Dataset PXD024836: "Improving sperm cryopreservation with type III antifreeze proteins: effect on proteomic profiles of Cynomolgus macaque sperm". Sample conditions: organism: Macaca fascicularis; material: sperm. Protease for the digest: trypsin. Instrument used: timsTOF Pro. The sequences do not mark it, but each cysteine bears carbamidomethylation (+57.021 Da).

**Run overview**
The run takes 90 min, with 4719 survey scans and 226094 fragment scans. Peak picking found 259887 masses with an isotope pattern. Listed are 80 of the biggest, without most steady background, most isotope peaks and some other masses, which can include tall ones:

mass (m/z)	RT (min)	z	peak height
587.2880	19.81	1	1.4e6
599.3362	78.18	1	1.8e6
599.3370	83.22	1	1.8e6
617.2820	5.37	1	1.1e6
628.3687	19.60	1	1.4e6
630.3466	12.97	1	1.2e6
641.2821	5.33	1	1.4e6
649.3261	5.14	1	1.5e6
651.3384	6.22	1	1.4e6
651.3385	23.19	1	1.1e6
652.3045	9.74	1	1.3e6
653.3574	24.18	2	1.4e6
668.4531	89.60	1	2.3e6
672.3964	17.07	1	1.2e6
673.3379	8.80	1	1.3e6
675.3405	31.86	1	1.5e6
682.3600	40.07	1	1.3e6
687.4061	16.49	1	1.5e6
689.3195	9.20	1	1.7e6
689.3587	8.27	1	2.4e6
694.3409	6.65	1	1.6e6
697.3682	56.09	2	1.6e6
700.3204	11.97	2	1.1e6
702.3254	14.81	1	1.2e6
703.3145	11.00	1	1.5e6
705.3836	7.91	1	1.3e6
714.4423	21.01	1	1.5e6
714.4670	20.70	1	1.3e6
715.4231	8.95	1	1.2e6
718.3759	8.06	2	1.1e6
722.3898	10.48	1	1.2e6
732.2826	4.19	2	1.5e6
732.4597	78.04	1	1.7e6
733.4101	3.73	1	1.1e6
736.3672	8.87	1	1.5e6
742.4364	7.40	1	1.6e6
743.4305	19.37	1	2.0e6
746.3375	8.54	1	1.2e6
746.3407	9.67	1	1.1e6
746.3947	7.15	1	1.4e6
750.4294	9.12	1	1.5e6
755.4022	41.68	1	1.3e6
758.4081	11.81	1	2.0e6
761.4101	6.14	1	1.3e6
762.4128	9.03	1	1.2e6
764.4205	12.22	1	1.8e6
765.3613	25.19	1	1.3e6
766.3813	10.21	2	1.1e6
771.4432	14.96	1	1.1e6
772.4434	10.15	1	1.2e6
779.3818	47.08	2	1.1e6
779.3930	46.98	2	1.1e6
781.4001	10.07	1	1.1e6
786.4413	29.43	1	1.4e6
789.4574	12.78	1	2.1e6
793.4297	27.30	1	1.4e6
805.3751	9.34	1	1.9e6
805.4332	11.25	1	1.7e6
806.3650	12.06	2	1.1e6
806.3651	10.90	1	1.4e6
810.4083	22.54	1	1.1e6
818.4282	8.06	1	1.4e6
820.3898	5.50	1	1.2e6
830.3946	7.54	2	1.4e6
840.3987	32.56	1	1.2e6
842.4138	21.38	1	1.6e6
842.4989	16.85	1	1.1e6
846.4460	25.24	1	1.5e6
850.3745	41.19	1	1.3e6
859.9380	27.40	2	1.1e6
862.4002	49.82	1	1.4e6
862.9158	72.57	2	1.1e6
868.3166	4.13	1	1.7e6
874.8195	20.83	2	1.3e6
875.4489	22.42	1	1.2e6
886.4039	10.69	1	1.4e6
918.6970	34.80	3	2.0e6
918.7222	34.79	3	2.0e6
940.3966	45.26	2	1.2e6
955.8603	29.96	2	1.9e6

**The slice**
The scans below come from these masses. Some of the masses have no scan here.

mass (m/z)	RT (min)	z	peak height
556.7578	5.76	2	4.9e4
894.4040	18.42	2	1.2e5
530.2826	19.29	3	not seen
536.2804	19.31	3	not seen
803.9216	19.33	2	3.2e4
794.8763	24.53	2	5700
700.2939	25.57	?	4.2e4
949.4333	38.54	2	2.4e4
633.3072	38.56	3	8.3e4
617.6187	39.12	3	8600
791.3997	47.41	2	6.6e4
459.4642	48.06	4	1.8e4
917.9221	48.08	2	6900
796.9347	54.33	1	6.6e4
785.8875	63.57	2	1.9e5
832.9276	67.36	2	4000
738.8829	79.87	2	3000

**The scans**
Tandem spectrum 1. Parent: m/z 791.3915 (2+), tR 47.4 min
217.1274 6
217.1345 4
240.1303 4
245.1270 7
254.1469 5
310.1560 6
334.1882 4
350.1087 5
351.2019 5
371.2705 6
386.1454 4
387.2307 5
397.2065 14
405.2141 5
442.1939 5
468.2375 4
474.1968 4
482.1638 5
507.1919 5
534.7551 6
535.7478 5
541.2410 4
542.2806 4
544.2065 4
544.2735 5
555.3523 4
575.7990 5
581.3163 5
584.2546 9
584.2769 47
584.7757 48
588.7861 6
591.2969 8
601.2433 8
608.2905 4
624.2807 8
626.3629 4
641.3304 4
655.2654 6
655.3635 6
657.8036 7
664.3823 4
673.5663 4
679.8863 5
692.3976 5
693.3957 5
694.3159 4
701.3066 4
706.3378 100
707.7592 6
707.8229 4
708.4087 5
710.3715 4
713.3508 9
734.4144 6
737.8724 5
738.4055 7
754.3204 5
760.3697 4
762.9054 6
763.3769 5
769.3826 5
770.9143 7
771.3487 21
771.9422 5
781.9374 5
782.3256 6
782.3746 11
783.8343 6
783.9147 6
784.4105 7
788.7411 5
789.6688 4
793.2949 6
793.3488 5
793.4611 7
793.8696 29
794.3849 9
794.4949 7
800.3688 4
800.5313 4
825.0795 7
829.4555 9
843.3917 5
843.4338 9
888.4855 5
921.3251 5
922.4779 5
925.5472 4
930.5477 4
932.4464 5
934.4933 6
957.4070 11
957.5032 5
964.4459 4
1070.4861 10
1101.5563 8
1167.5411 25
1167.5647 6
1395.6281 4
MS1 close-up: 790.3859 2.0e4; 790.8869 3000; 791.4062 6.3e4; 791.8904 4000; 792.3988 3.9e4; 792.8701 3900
Matches:
1) GIPFPLDAAVECHR (prob. 0.99)
Interpreted peaks: 468.2375 is int. PLDAA, 535.7478 is y9++, 584.2769 is y10++, 584.7757 is y10++ 13C, 601.2433 is y4+, 657.8036 is y11++, 706.3378 is y12++, 754.3204 is y6-NH3+, 771.3487 is y6+, 782.3746 is precursor-H2O++, 957.4070 is y8+, 1070.4861 is y9+, 1167.5647 is y10+

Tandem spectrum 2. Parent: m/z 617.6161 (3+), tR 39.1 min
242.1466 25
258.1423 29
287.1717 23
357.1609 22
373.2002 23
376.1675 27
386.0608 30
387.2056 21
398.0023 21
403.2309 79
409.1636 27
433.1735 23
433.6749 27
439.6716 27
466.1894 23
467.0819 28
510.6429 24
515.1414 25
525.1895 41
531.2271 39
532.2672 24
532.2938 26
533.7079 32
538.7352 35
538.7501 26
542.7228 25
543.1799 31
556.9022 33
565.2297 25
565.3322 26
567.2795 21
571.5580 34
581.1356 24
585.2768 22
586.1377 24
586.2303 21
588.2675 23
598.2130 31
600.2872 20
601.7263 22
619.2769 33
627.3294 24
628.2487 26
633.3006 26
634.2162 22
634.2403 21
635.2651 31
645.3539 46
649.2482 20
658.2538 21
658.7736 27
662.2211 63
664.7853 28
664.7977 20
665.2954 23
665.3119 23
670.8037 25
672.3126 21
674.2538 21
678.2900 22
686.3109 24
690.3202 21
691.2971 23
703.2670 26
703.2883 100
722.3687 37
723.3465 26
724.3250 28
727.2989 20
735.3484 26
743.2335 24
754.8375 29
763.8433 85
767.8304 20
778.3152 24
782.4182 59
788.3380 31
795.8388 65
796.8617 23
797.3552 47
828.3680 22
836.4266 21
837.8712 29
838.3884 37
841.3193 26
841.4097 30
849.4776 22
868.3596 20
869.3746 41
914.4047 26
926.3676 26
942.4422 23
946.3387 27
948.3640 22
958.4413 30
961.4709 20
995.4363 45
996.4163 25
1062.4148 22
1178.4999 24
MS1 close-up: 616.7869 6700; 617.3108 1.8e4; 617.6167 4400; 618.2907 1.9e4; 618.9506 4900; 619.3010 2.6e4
Matches:
1) IFFDDHM[Oxidation]FHIEGAQK (prob. 0.70)
2) LFFDDHM[Oxidation]FHIEGAQK (prob. 0.15)
Interpreted peaks for the leading candidate: 258.1423 is y2-NH3+, 403.2309 is y4+, 532.2672 is y5+, 538.7501 is y9++, 627.3294 is y6-H2O+, 645.3539 is y6+, 664.7977 is y11++, 665.2954 is y11++ 13C, 763.8433 is y13-CH4SO++, 782.4182 is y7+, 795.8388 is y13++, 869.3746 is y14++

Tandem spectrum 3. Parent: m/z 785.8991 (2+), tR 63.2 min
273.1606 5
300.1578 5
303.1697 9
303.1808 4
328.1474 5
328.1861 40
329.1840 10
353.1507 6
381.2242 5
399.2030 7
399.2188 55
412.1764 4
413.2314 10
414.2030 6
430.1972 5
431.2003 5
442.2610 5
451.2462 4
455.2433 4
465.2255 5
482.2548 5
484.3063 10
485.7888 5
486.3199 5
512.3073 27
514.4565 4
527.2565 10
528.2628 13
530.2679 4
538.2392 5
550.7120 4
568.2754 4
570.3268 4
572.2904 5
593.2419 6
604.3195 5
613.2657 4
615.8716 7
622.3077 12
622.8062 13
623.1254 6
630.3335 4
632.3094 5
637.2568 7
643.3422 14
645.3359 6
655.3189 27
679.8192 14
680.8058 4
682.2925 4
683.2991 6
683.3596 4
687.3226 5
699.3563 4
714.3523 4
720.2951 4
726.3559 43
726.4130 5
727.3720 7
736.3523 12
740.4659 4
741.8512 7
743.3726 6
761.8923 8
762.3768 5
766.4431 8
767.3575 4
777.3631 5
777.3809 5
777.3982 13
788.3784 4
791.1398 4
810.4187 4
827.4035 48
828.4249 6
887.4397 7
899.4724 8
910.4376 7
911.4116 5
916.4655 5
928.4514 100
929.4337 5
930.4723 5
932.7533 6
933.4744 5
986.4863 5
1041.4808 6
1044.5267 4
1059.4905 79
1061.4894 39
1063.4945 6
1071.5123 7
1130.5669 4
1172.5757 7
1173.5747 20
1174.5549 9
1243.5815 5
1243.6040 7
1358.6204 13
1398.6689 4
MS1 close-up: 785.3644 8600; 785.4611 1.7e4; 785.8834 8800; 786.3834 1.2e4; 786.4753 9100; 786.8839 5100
Matches:
1) VIDAIMTTAQSHQR (prob. 0.99)
Interpreted peaks: 303.1697 is y2+, 328.1861 is b3+, 353.1507 is int. QSH, 399.2188 is b4+, 414.2030 is y7++, 484.3063 is a5+, 512.3073 is b5+, 527.2565 is y4+, 622.3077 is y11++, 622.8062 is y11++ 13C, 643.3422 is b6+, 655.3189 is y5+, 679.8192 is y12++, 726.3559 is y6+, 736.3523 is y13++, 777.3809 is precursor-NH3++, 827.4035 is y7+, 910.4376 is y8-H2O+, 911.4116 is y8-NH3+, 916.4655 is b9+, 928.4514 is y8+, 1041.4808 is y9-H2O+, 1044.5267 is b10+, 1059.4905 is y9+, 1172.5757 is y10+, 1243.6040 is y11+, 1358.6204 is y12+

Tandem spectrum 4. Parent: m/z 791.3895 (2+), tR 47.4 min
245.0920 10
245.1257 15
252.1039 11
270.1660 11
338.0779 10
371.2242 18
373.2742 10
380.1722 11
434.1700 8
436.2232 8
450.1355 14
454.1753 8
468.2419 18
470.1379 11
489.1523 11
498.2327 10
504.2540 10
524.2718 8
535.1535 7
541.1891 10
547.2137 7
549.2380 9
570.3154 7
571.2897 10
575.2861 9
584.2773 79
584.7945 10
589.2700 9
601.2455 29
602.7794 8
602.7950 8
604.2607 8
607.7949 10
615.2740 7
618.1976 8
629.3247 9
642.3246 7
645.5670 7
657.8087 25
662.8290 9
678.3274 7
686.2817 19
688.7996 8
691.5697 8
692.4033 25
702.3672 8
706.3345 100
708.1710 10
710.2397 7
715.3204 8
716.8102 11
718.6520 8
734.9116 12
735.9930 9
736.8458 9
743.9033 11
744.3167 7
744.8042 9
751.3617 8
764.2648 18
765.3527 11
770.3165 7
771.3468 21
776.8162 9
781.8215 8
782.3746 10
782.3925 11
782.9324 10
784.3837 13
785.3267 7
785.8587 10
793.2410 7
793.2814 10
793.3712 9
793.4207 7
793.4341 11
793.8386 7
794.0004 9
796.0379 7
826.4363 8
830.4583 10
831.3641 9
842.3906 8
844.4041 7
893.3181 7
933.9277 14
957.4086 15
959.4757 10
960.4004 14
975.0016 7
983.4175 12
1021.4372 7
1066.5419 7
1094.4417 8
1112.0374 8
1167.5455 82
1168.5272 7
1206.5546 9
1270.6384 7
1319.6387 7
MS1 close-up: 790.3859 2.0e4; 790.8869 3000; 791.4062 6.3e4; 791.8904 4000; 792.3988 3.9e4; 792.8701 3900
Same precursor as scan 1 and at about the same time. The peaks in common include that scan's y4+, y6+, y8+, y10+, y10++, y11++ and y12++.
Matches:
1) GIPFPLDAAVECHR (prob. 0.99)
Interpreted peaks: 468.2419 is int. PLDAA, 584.2773 is y10++, 601.2455 is y4+, 657.8087 is y11++, 706.3345 is y12++, 771.3468 is y6+, 782.3925 is precursor-H2O++, 793.4207 is b8-H2O+, 842.3906 is y7+, 957.4086 is y8+, 1167.5455 is y10+

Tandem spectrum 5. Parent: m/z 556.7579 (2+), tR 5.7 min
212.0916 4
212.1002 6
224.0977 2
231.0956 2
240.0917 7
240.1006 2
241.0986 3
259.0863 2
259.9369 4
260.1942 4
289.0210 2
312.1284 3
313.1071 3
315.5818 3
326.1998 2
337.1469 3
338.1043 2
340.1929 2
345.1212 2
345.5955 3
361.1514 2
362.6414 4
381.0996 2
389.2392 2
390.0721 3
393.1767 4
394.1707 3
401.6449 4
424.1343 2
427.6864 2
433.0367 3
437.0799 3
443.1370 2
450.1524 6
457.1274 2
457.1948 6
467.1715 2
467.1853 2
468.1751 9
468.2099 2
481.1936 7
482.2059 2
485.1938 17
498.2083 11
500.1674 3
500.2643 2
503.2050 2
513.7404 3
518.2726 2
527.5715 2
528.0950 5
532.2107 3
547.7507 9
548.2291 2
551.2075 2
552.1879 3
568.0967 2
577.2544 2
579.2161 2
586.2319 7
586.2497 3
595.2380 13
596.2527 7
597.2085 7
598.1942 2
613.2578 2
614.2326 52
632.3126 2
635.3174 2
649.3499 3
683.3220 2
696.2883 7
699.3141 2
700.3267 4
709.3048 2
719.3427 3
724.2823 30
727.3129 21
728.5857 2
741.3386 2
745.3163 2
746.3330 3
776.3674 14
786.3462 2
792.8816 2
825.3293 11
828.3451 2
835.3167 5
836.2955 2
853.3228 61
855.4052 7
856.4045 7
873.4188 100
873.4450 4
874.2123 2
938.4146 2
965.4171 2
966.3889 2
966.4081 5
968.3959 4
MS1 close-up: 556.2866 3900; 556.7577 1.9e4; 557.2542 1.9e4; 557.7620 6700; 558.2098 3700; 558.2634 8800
Matches:
1) QE[Dehydrated]PGSNEEIK (prob. 0.90)
Interpreted peaks: 212.1002 is a2+, 240.1006 is b2+, 260.1942 is y2+, 337.1469 is b3+, 389.2392 is y3+, 394.1707 is b4+, 481.1936 is b5+, 485.1938 is int. PGSNE, 500.2643 is y4-H2O+, 518.2726 is y4+, 547.7507 is precursor-H2O++, 595.2380 is b6+, 614.2326 is int. PGSNEE, 632.3126 is y5+, 696.2883 is a7+, 719.3427 is y6+, 724.2823 is b7+, 776.3674 is y7+, 825.3293 is a8+, 835.3167 is b8-H2O+, 836.2955 is b8-NH3+, 853.3228 is b8+, 855.4052 is y8-H2O+, 856.4045 is y8-NH3+, 873.4188 is y8+, 938.4146 is a9+, 966.4081 is b9+

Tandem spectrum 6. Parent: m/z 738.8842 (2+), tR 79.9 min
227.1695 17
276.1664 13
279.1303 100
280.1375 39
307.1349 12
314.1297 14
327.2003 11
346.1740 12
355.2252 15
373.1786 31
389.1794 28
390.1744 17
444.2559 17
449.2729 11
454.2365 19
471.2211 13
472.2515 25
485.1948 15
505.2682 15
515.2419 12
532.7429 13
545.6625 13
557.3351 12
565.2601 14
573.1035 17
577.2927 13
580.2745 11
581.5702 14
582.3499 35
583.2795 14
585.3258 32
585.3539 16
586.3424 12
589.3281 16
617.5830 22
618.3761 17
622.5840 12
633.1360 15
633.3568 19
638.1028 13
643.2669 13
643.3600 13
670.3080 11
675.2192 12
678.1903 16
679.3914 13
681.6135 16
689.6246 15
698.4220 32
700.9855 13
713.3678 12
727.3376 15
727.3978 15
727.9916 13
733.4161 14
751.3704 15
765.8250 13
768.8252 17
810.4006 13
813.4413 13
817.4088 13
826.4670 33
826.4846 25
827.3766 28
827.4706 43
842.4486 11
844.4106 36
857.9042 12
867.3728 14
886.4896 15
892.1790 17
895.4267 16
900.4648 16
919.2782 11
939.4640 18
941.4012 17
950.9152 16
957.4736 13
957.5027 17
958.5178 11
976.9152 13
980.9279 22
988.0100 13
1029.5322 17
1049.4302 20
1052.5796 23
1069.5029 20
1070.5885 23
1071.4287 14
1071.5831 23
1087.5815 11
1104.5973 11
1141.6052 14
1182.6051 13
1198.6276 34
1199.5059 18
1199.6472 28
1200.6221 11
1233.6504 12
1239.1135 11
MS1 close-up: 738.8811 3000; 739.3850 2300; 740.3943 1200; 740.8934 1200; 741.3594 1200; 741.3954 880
Matches:
1) GSVEPFQVLLQPY (prob. 0.99)
Interpreted peaks: 279.1303 is y2+, 373.1786 is b4+, 389.1794 is y3-H2O+, 633.3568 is y5+, 727.3376 is b7-H2O+, 827.3766 is b8-NH3+, 844.4106 is b8+, 957.5027 is b9+, 1052.5796 is b10-H2O+, 1070.5885 is b10+, 1071.5831 is b10+ 13C, 1087.5815 is y9-NH3+, 1104.5973 is y9+, 1198.6276 is b11+, 1233.6504 is y10+

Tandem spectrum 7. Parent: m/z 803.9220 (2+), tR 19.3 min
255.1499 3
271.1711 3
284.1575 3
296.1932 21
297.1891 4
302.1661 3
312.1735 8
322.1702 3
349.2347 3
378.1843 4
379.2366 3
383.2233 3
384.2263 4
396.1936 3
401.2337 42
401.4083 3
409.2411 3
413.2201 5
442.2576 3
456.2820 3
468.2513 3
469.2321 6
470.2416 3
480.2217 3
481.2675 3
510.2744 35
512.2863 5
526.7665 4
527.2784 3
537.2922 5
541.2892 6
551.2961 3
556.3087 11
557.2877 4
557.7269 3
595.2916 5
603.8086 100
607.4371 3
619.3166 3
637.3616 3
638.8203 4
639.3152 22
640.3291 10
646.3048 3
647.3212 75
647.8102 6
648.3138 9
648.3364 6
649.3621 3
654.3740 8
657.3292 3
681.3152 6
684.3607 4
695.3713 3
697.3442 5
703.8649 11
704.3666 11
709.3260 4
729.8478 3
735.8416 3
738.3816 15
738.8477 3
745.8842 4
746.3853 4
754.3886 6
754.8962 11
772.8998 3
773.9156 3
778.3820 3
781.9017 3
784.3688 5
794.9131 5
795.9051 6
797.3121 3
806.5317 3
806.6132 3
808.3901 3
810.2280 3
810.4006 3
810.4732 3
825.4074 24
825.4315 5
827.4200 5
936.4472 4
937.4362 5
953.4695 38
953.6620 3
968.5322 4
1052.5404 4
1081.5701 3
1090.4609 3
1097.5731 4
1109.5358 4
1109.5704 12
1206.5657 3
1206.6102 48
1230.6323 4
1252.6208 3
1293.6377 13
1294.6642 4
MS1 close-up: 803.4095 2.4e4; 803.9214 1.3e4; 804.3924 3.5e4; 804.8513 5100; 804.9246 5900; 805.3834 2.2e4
Matches:
1) VTISPGVQSVEPTHR (prob. 0.99)
Interpreted peaks: 284.1575 is int. TIS-H2O, 296.1932 is b3-H2O+, 302.1661 is int. TIS, 312.1735 is y2+, 383.2233 is b4-H2O+, 396.1936 is y3-NH3+, 401.2337 is b4+, 413.2201 is y3+, 469.2321 is int. PGVQS, 510.2744 is y4+, 526.7665 is y9++, 537.2922 is b6-H2O+, 595.2916 is y11-NH3++, 603.8086 is y11++, 639.3152 is y5+, 647.3212 is y12++, 654.3740 is b7+, 703.8649 is y13++, 704.3666 is y13++ 13C, 738.3816 is y6+, 745.8842 is y14-NH3++, 746.3853 is y14-NH3++ 13C, 754.3886 is y14++, 754.8962 is y14++ 13C, 794.9131 is precursor-H2O++, 808.3901 is y7-NH3+, 825.4074 is y7+, 936.4472 is y8-NH3+, 953.4695 is y8+, 968.5322 is b10+, 1052.5404 is y9+, 1097.5731 is b11+, 1109.5704 is y10+, 1206.6102 is y11+, 1293.6377 is y12+

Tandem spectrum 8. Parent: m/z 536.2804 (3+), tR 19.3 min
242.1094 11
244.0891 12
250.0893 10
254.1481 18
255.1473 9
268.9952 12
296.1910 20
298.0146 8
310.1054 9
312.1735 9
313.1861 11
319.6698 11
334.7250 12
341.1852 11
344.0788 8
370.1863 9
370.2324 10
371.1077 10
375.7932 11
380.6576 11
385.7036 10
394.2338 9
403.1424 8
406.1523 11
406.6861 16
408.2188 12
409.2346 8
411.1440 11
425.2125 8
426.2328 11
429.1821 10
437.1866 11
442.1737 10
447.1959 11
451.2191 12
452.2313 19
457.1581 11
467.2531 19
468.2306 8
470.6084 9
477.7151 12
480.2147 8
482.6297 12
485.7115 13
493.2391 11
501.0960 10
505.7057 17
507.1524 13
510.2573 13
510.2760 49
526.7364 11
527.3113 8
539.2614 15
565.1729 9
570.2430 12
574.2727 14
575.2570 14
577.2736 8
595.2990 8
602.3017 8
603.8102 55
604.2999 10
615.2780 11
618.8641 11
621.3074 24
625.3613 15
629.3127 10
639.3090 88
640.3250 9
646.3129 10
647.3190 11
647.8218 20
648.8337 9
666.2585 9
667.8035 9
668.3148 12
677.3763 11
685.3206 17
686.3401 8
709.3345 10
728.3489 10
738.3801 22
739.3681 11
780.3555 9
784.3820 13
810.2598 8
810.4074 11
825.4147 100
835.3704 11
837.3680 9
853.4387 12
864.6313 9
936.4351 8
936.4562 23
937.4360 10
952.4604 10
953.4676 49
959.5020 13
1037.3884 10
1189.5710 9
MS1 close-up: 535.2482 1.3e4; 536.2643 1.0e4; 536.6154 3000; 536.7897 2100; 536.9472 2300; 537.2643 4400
The same neutral mass as scan 7, at another charge and at about the same time. Shared peaks include that scan's y2+, y4+, y5+, y6+, y7+, y8+, y11++ and y12++.
Matches:
1) VTISPGVQSVEPTHR (prob. 0.99)
Interpreted peaks: 242.1094 is int. SPG, 254.1481 is int. PGV, 296.1910 is b3-H2O+, 312.1735 is y2+, 468.2306 is y8-H2O++, 493.2391 is y4-NH3+, 510.2760 is y4+, 595.2990 is y11-NH3++, 603.8102 is y11++, 621.3074 is y5-H2O+, 639.3090 is y5+, 647.3190 is y12++, 738.3801 is y6+, 825.4147 is y7+, 936.4562 is y8-NH3+, 953.4676 is y8+, 1189.5710 is y11-NH3+

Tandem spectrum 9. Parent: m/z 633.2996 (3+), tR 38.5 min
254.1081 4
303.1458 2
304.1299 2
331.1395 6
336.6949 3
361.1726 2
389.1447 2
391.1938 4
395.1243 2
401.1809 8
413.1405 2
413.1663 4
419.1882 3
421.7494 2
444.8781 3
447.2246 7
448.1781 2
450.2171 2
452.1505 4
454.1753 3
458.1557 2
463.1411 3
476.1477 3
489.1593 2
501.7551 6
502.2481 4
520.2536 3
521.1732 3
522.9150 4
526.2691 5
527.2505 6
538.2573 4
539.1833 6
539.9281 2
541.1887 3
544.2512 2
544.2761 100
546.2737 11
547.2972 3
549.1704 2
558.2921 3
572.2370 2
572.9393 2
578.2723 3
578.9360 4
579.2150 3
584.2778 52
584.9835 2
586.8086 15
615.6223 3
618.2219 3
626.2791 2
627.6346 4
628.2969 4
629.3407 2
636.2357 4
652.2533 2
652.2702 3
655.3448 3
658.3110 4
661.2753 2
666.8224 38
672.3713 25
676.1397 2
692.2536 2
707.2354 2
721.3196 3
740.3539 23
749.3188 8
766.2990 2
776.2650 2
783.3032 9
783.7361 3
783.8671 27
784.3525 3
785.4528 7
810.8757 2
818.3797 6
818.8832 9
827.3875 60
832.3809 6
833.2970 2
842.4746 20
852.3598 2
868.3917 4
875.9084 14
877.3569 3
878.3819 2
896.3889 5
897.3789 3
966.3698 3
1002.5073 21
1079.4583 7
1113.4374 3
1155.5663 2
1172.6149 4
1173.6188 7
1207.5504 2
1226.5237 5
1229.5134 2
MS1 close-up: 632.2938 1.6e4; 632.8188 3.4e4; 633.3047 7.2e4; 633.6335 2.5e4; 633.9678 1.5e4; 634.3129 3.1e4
Matches:
1) FPSSFCGICGLKPTGNR (prob. 0.99)
Interpreted peaks: 331.1395 is int. CGI, 391.1938 is a4+, 401.1809 is b4-H2O+, 419.1882 is b4+, 447.2246 is y4+, 501.7551 is y9++, 522.9150 is y14+++, 526.2691 is y5-H2O+, 527.2505 is y5-NH3+, 544.2761 is y5+, 558.2921 is y10++, 579.2150 is int. PSSFC, 584.2778 is y16+++, 586.8086 is y11++, 636.2357 is int. PSSFCG, 655.3448 is y6-NH3+, 658.3110 is y12-NH3++, 666.8224 is y12++, 672.3713 is y6+, 740.3539 is y13++, 783.3032 is b7+, 783.8671 is y14++, 785.4528 is y7+, 818.3797 is y15-H2O++, 818.8832 is y15-NH3++, 827.3875 is y15++, 842.4746 is y8+, 868.3917 is a8+, 875.9084 is y16++, 878.3819 is b8-H2O+, 896.3889 is b8+, 1002.5073 is y9+, 1113.4374 is b10+, 1172.6149 is y11+, 1226.5237 is b11+

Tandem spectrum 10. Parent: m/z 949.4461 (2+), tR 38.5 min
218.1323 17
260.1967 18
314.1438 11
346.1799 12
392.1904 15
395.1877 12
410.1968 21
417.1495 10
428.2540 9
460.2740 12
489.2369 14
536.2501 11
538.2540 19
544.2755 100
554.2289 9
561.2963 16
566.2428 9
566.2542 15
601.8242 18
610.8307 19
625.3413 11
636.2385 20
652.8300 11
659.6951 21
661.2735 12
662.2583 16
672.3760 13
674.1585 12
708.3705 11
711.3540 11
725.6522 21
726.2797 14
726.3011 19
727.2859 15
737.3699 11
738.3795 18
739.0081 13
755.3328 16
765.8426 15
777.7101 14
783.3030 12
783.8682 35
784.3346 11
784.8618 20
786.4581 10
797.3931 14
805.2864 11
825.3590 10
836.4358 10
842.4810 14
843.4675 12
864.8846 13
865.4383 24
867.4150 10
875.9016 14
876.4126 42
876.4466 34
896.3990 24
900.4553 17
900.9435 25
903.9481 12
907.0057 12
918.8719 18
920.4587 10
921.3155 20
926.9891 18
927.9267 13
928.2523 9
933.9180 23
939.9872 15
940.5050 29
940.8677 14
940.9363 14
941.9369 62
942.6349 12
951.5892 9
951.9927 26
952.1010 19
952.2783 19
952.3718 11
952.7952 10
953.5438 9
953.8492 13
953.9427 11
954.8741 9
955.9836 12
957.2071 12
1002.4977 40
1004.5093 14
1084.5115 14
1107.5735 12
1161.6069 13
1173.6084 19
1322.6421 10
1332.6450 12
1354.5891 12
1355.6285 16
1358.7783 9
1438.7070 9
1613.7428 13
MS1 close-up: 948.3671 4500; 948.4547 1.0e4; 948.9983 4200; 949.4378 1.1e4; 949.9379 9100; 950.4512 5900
Same neutral mass as scan 9, at another charge and at about the same time. The peaks in common include that scan's b7+, b8+, y5+, y6+, y8+, y9+, y14++ and y16++.
Matches:
1) FPSSFCGICGLKPTGNR (prob. 0.99)
Interpreted peaks: 314.1438 is b3-H2O+, 346.1799 is y3+, 544.2755 is y5+, 566.2542 is b5+, 672.3760 is y6+, 726.3011 is b6+, 783.3030 is b7+, 783.8682 is y14++, 842.4810 is y8+, 867.4150 is y16-NH3++, 875.9016 is y16++, 896.3990 is b8+, 940.9363 is precursor-NH3++, 1002.4977 is y9+, 1332.6450 is y12+, 1354.5891 is b12+
Likely co-fragmented peptide: ATVRPPDQLELTDAELK, 2+, precursor 948.50. Ions: 260.1967 is y2+, 428.2540 is b4+, 460.2740 is y4+, 865.4383 is b8+, 1107.5735 is b10+

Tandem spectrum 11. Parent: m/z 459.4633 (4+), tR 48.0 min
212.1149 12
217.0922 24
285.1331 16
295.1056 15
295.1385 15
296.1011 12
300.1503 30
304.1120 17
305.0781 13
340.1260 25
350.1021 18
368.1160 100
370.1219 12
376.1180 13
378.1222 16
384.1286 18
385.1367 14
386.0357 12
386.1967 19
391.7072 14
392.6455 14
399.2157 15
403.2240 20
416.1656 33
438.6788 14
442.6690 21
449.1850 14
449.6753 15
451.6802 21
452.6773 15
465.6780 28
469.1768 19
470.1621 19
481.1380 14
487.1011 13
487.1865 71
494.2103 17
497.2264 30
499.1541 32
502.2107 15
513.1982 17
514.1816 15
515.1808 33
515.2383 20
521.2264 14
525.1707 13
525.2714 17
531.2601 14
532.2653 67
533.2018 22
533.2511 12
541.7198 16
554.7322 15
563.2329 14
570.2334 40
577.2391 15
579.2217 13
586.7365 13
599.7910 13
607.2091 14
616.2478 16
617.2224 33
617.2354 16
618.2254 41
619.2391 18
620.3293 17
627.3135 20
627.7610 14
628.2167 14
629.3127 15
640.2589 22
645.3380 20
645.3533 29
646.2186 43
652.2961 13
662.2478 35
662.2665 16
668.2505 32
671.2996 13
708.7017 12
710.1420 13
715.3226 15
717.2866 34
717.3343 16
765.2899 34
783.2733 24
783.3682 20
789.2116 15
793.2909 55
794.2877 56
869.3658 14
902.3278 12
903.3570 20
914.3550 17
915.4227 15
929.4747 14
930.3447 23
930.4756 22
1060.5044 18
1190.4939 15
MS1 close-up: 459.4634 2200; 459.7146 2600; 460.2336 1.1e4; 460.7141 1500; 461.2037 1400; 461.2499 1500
Matches:
1) IFFDDHMFHIEGAQK (prob. 0.60)
2) LFFDDHMFHIEGAQK (prob. 0.15)
3) something else (prob. 0.25)
Interpreted peaks for the leading candidate: 386.1967 is y4-NH3+, 391.7072 is y7++, 403.2240 is y4+, 497.2264 is b12+++, 515.2383 is y5-NH3+, 532.2653 is y5+, 586.7365 is b9-H2O++, 645.3533 is y6+, 652.2961 is b10++, 929.4747 is y8+, 1060.5044 is y9+, 1190.4939 is b9+

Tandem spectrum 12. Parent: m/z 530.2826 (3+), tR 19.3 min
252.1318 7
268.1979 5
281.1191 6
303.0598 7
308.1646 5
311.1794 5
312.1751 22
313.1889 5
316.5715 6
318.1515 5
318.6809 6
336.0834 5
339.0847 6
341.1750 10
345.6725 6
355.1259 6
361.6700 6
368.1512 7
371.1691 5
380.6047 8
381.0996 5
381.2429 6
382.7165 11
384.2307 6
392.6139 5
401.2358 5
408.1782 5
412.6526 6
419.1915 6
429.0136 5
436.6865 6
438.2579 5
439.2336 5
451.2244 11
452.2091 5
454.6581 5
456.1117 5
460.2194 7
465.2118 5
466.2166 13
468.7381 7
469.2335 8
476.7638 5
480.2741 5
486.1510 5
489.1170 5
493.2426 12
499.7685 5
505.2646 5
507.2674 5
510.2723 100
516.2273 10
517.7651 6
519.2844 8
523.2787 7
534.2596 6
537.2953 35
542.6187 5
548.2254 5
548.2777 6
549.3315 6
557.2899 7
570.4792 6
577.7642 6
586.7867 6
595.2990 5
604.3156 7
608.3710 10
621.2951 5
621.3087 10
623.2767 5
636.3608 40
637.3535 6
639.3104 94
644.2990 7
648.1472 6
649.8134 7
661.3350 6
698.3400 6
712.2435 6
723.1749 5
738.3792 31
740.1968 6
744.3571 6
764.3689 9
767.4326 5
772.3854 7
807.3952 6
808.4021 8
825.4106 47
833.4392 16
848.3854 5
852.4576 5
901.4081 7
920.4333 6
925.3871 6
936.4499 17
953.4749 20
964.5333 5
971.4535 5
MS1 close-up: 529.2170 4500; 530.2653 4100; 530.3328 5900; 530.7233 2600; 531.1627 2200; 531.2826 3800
Matches:
1) VT[Dehydrated]ISPGVQSVEPTHR (prob. 0.45)
2) VTIS[Dehydrated]PGVQSVEPTHR (prob. 0.30)
3) something else (prob. 0.25)
Interpreted peaks for the leading candidate: 268.1979 is a3+, 312.1751 is y2+, 341.1750 is int. SPGV, 469.2335 is int. PGVQS, 480.2741 is b5+, 493.2426 is y4-NH3+, 510.2723 is y4+, 517.7651 is y9-H2O++, 519.2844 is b6-H2O+, 537.2953 is b6+, 595.2990 is y11-NH3++, 608.3710 is a7+, 621.3087 is y5-H2O+, 636.3608 is b7+, 639.3104 is y5+, 738.3792 is y6+, 807.3952 is y7-H2O+, 825.4106 is y7+, 833.4392 is b9-H2O+, 936.4499 is y8-NH3+, 953.4749 is y8+

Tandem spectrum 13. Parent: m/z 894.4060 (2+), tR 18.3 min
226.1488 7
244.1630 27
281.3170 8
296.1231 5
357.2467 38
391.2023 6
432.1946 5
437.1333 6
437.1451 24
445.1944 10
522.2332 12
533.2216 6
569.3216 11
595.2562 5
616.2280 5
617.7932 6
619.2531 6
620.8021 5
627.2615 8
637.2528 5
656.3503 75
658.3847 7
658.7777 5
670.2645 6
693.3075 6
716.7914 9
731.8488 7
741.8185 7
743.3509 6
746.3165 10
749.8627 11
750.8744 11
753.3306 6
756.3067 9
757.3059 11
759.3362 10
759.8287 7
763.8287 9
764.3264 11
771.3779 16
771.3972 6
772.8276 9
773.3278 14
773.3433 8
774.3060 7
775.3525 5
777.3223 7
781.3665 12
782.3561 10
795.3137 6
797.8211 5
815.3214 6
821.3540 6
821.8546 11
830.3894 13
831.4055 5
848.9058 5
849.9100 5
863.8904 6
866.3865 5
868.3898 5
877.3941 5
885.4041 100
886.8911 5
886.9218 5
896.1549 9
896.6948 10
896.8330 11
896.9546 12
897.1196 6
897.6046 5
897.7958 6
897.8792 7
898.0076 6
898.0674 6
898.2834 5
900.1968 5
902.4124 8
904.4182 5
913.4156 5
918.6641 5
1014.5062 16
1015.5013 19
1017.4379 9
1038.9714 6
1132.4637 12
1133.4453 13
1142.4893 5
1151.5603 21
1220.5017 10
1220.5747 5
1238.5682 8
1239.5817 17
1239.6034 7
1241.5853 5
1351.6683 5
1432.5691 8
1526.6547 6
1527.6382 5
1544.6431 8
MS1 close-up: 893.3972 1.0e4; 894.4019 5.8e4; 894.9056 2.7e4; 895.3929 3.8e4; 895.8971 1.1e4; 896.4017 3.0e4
Matches:
1) ECFLSHKDDSPDLPK (prob. 0.99)
Interpreted peaks: 244.1630 is y2+, 357.2467 is y3+, 437.1451 is b3+, 569.3216 is y5+, 619.2531 is b5-H2O+, 637.2528 is b5+, 656.3503 is y6+, 658.7777 is b11++, 749.8627 is y13++, 756.3067 is b6-H2O+, 763.8287 is b13-H2O++, 764.3264 is b13-NH3++, 771.3972 is y7+, 772.8276 is b13++, 773.3278 is b13++ 13C, 774.3060 is b6+, 821.3540 is b14++, 868.3898 is y8-H2O+, 885.4041 is precursor-H2O++, 902.4124 is b7+, 1014.5062 is y9+, 1015.5013 is y9+ 13C, 1017.4379 is b8+, 1132.4637 is b9+, 1151.5603 is y10+, 1220.5747 is y11-H2O+, 1238.5682 is y11+, 1351.6683 is y12+, 1526.6547 is b13-H2O+, 1527.6382 is b13-NH3+, 1544.6431 is b13+

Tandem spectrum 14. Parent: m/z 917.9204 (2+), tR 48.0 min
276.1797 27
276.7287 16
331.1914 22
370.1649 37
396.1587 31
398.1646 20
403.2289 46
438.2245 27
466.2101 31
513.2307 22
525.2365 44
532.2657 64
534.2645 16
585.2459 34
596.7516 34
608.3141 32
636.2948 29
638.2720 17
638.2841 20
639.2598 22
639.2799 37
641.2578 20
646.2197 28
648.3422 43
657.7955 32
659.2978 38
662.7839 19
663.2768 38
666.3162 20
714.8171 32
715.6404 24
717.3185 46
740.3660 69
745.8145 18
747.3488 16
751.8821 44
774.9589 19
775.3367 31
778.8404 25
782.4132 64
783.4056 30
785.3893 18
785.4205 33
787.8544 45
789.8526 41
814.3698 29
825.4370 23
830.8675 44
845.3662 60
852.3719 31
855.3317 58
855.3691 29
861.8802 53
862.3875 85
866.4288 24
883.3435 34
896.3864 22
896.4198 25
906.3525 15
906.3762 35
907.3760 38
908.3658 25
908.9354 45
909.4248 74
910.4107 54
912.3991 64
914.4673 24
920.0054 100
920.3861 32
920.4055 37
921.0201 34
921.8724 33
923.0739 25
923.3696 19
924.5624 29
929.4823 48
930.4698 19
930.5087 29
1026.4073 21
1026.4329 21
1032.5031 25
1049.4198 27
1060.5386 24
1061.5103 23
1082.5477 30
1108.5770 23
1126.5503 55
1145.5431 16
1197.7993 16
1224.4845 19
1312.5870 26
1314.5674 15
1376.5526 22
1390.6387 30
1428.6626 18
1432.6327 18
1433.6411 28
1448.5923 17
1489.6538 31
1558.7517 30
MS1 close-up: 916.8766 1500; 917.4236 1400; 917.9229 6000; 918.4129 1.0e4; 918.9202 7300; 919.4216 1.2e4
Matches:
1) IFFDDHMFHIEGAQK (prob. 0.80)
2) LFFDDHMFHIEGAQK (prob. 0.20)
Interpreted peaks for the leading candidate: 403.2289 is y4+, 532.2657 is y5+, 638.2841 is b5+, 747.3488 is a6+, 775.3367 is b6+, 778.8404 is y13-H2O++, 782.4132 is y7+, 787.8544 is y13++, 906.3762 is b7+, 907.3760 is b7+ 13C, 908.9354 is precursor-H2O++, 909.4248 is precursor-NH3++, 929.4823 is y8+, 1432.6327 is b11+, 1433.6411 is b11+ 13C, 1489.6538 is b12+

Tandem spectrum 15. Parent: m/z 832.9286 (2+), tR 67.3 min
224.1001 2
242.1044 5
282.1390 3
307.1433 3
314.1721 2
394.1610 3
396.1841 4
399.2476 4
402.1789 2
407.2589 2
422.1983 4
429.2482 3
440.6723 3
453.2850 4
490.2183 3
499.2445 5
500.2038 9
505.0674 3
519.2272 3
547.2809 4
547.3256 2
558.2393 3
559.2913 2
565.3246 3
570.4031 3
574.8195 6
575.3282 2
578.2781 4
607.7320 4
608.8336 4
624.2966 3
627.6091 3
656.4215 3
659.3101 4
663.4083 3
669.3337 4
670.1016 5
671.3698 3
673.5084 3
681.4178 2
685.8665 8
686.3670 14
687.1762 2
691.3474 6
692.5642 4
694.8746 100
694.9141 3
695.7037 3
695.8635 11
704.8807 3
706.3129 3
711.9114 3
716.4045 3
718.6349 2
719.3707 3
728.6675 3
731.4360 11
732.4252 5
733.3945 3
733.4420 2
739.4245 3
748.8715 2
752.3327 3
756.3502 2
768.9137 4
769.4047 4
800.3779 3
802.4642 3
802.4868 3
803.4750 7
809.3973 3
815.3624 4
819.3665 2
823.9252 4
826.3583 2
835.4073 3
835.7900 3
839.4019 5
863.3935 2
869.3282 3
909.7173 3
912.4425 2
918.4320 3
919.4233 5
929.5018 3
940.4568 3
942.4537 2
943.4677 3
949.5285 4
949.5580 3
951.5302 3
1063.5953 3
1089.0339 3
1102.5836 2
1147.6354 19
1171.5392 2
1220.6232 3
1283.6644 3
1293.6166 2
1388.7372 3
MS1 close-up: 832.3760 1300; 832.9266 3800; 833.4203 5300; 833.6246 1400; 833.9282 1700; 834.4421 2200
Matches:
1) EFPGSPTFAALTSIAR (prob. 0.90)
Interpreted peaks: 429.2482 is y4-NH3+, 547.3256 is y5+, 565.3246 is y11-H2O++, 608.8336 is y12-H2O++, 685.8665 is y14-H2O++, 686.3670 is y14-NH3++, 694.8746 is y14++, 731.4360 is y7+, 802.4868 is y8+, 823.9252 is precursor-H2O++, 863.3935 is b8+, 949.5580 is y9+, 1147.6354 is y11+, 1388.7372 is y14+

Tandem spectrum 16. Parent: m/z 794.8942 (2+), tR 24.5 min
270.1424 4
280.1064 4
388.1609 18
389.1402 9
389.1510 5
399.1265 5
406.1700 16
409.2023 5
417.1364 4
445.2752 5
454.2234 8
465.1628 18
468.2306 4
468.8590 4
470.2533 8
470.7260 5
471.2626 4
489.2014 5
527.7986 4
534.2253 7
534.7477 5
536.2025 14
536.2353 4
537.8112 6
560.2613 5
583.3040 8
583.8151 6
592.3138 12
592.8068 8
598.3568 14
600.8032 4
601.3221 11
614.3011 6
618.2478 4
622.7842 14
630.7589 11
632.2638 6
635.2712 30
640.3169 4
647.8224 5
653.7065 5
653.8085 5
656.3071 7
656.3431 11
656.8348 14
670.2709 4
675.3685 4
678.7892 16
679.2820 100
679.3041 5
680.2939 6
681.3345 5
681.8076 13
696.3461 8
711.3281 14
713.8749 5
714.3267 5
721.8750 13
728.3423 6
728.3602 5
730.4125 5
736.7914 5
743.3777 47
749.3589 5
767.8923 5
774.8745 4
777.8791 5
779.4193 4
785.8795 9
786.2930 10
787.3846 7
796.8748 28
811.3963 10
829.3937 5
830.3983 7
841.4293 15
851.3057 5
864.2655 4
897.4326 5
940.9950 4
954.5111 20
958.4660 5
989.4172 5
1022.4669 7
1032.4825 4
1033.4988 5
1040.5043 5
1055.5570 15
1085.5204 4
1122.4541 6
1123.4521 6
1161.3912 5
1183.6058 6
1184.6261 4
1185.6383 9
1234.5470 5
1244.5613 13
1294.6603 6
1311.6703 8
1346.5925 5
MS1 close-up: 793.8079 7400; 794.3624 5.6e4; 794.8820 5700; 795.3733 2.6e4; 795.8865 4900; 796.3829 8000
Matches:
1) LLQDKDQLTQQMQ (prob. 0.99)
Interpreted peaks: 388.1609 is y3-H2O+, 389.1402 is y3-NH3+, 406.1700 is y3+, 470.2533 is b4+, 489.2014 is int. TQQM, 534.2253 is y4+, 583.3040 is b10-H2O++, 592.3138 is b10++, 618.2478 is y5-NH3+, 635.2712 is y5+, 647.8224 is b11-NH3++, 656.3431 is b11++, 681.8076 is y11++, 696.3461 is b6-NH3+, 785.8795 is precursor-H2O++, 841.4293 is b7+, 954.5111 is b8+, 1055.5570 is b9+, 1183.6058 is b10+, 1234.5470 is y10+, 1311.6703 is b11+

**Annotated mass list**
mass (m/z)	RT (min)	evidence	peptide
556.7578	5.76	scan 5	QE[Dehydrated]PGSNEEIK
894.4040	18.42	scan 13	ECFLSHKDDSPDLPK
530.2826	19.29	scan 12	VT[Dehydrated]ISPGVQSVEPTHR (only a guess)
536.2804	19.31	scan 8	VTISPGVQSVEPTHR
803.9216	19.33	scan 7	VTISPGVQSVEPTHR
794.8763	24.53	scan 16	LLQDKDQLTQQMQ
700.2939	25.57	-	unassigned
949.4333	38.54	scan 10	FPSSFCGICGLKPTGNR
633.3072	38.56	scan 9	FPSSFCGICGLKPTGNR
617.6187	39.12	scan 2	IFFDDHM[Oxidation]FHIEGAQK (I or L uncertain)
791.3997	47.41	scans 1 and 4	GIPFPLDAAVECHR
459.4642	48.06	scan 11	IFFDDHMFHIEGAQK (uncertain)
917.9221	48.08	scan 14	IFFDDHMFHIEGAQK (I or L uncertain)
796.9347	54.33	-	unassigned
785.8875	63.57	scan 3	VIDAIMTTAQSHQR
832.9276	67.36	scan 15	EFPGSPTFAALTSIAR
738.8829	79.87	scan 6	GSVEPFQVLLQPY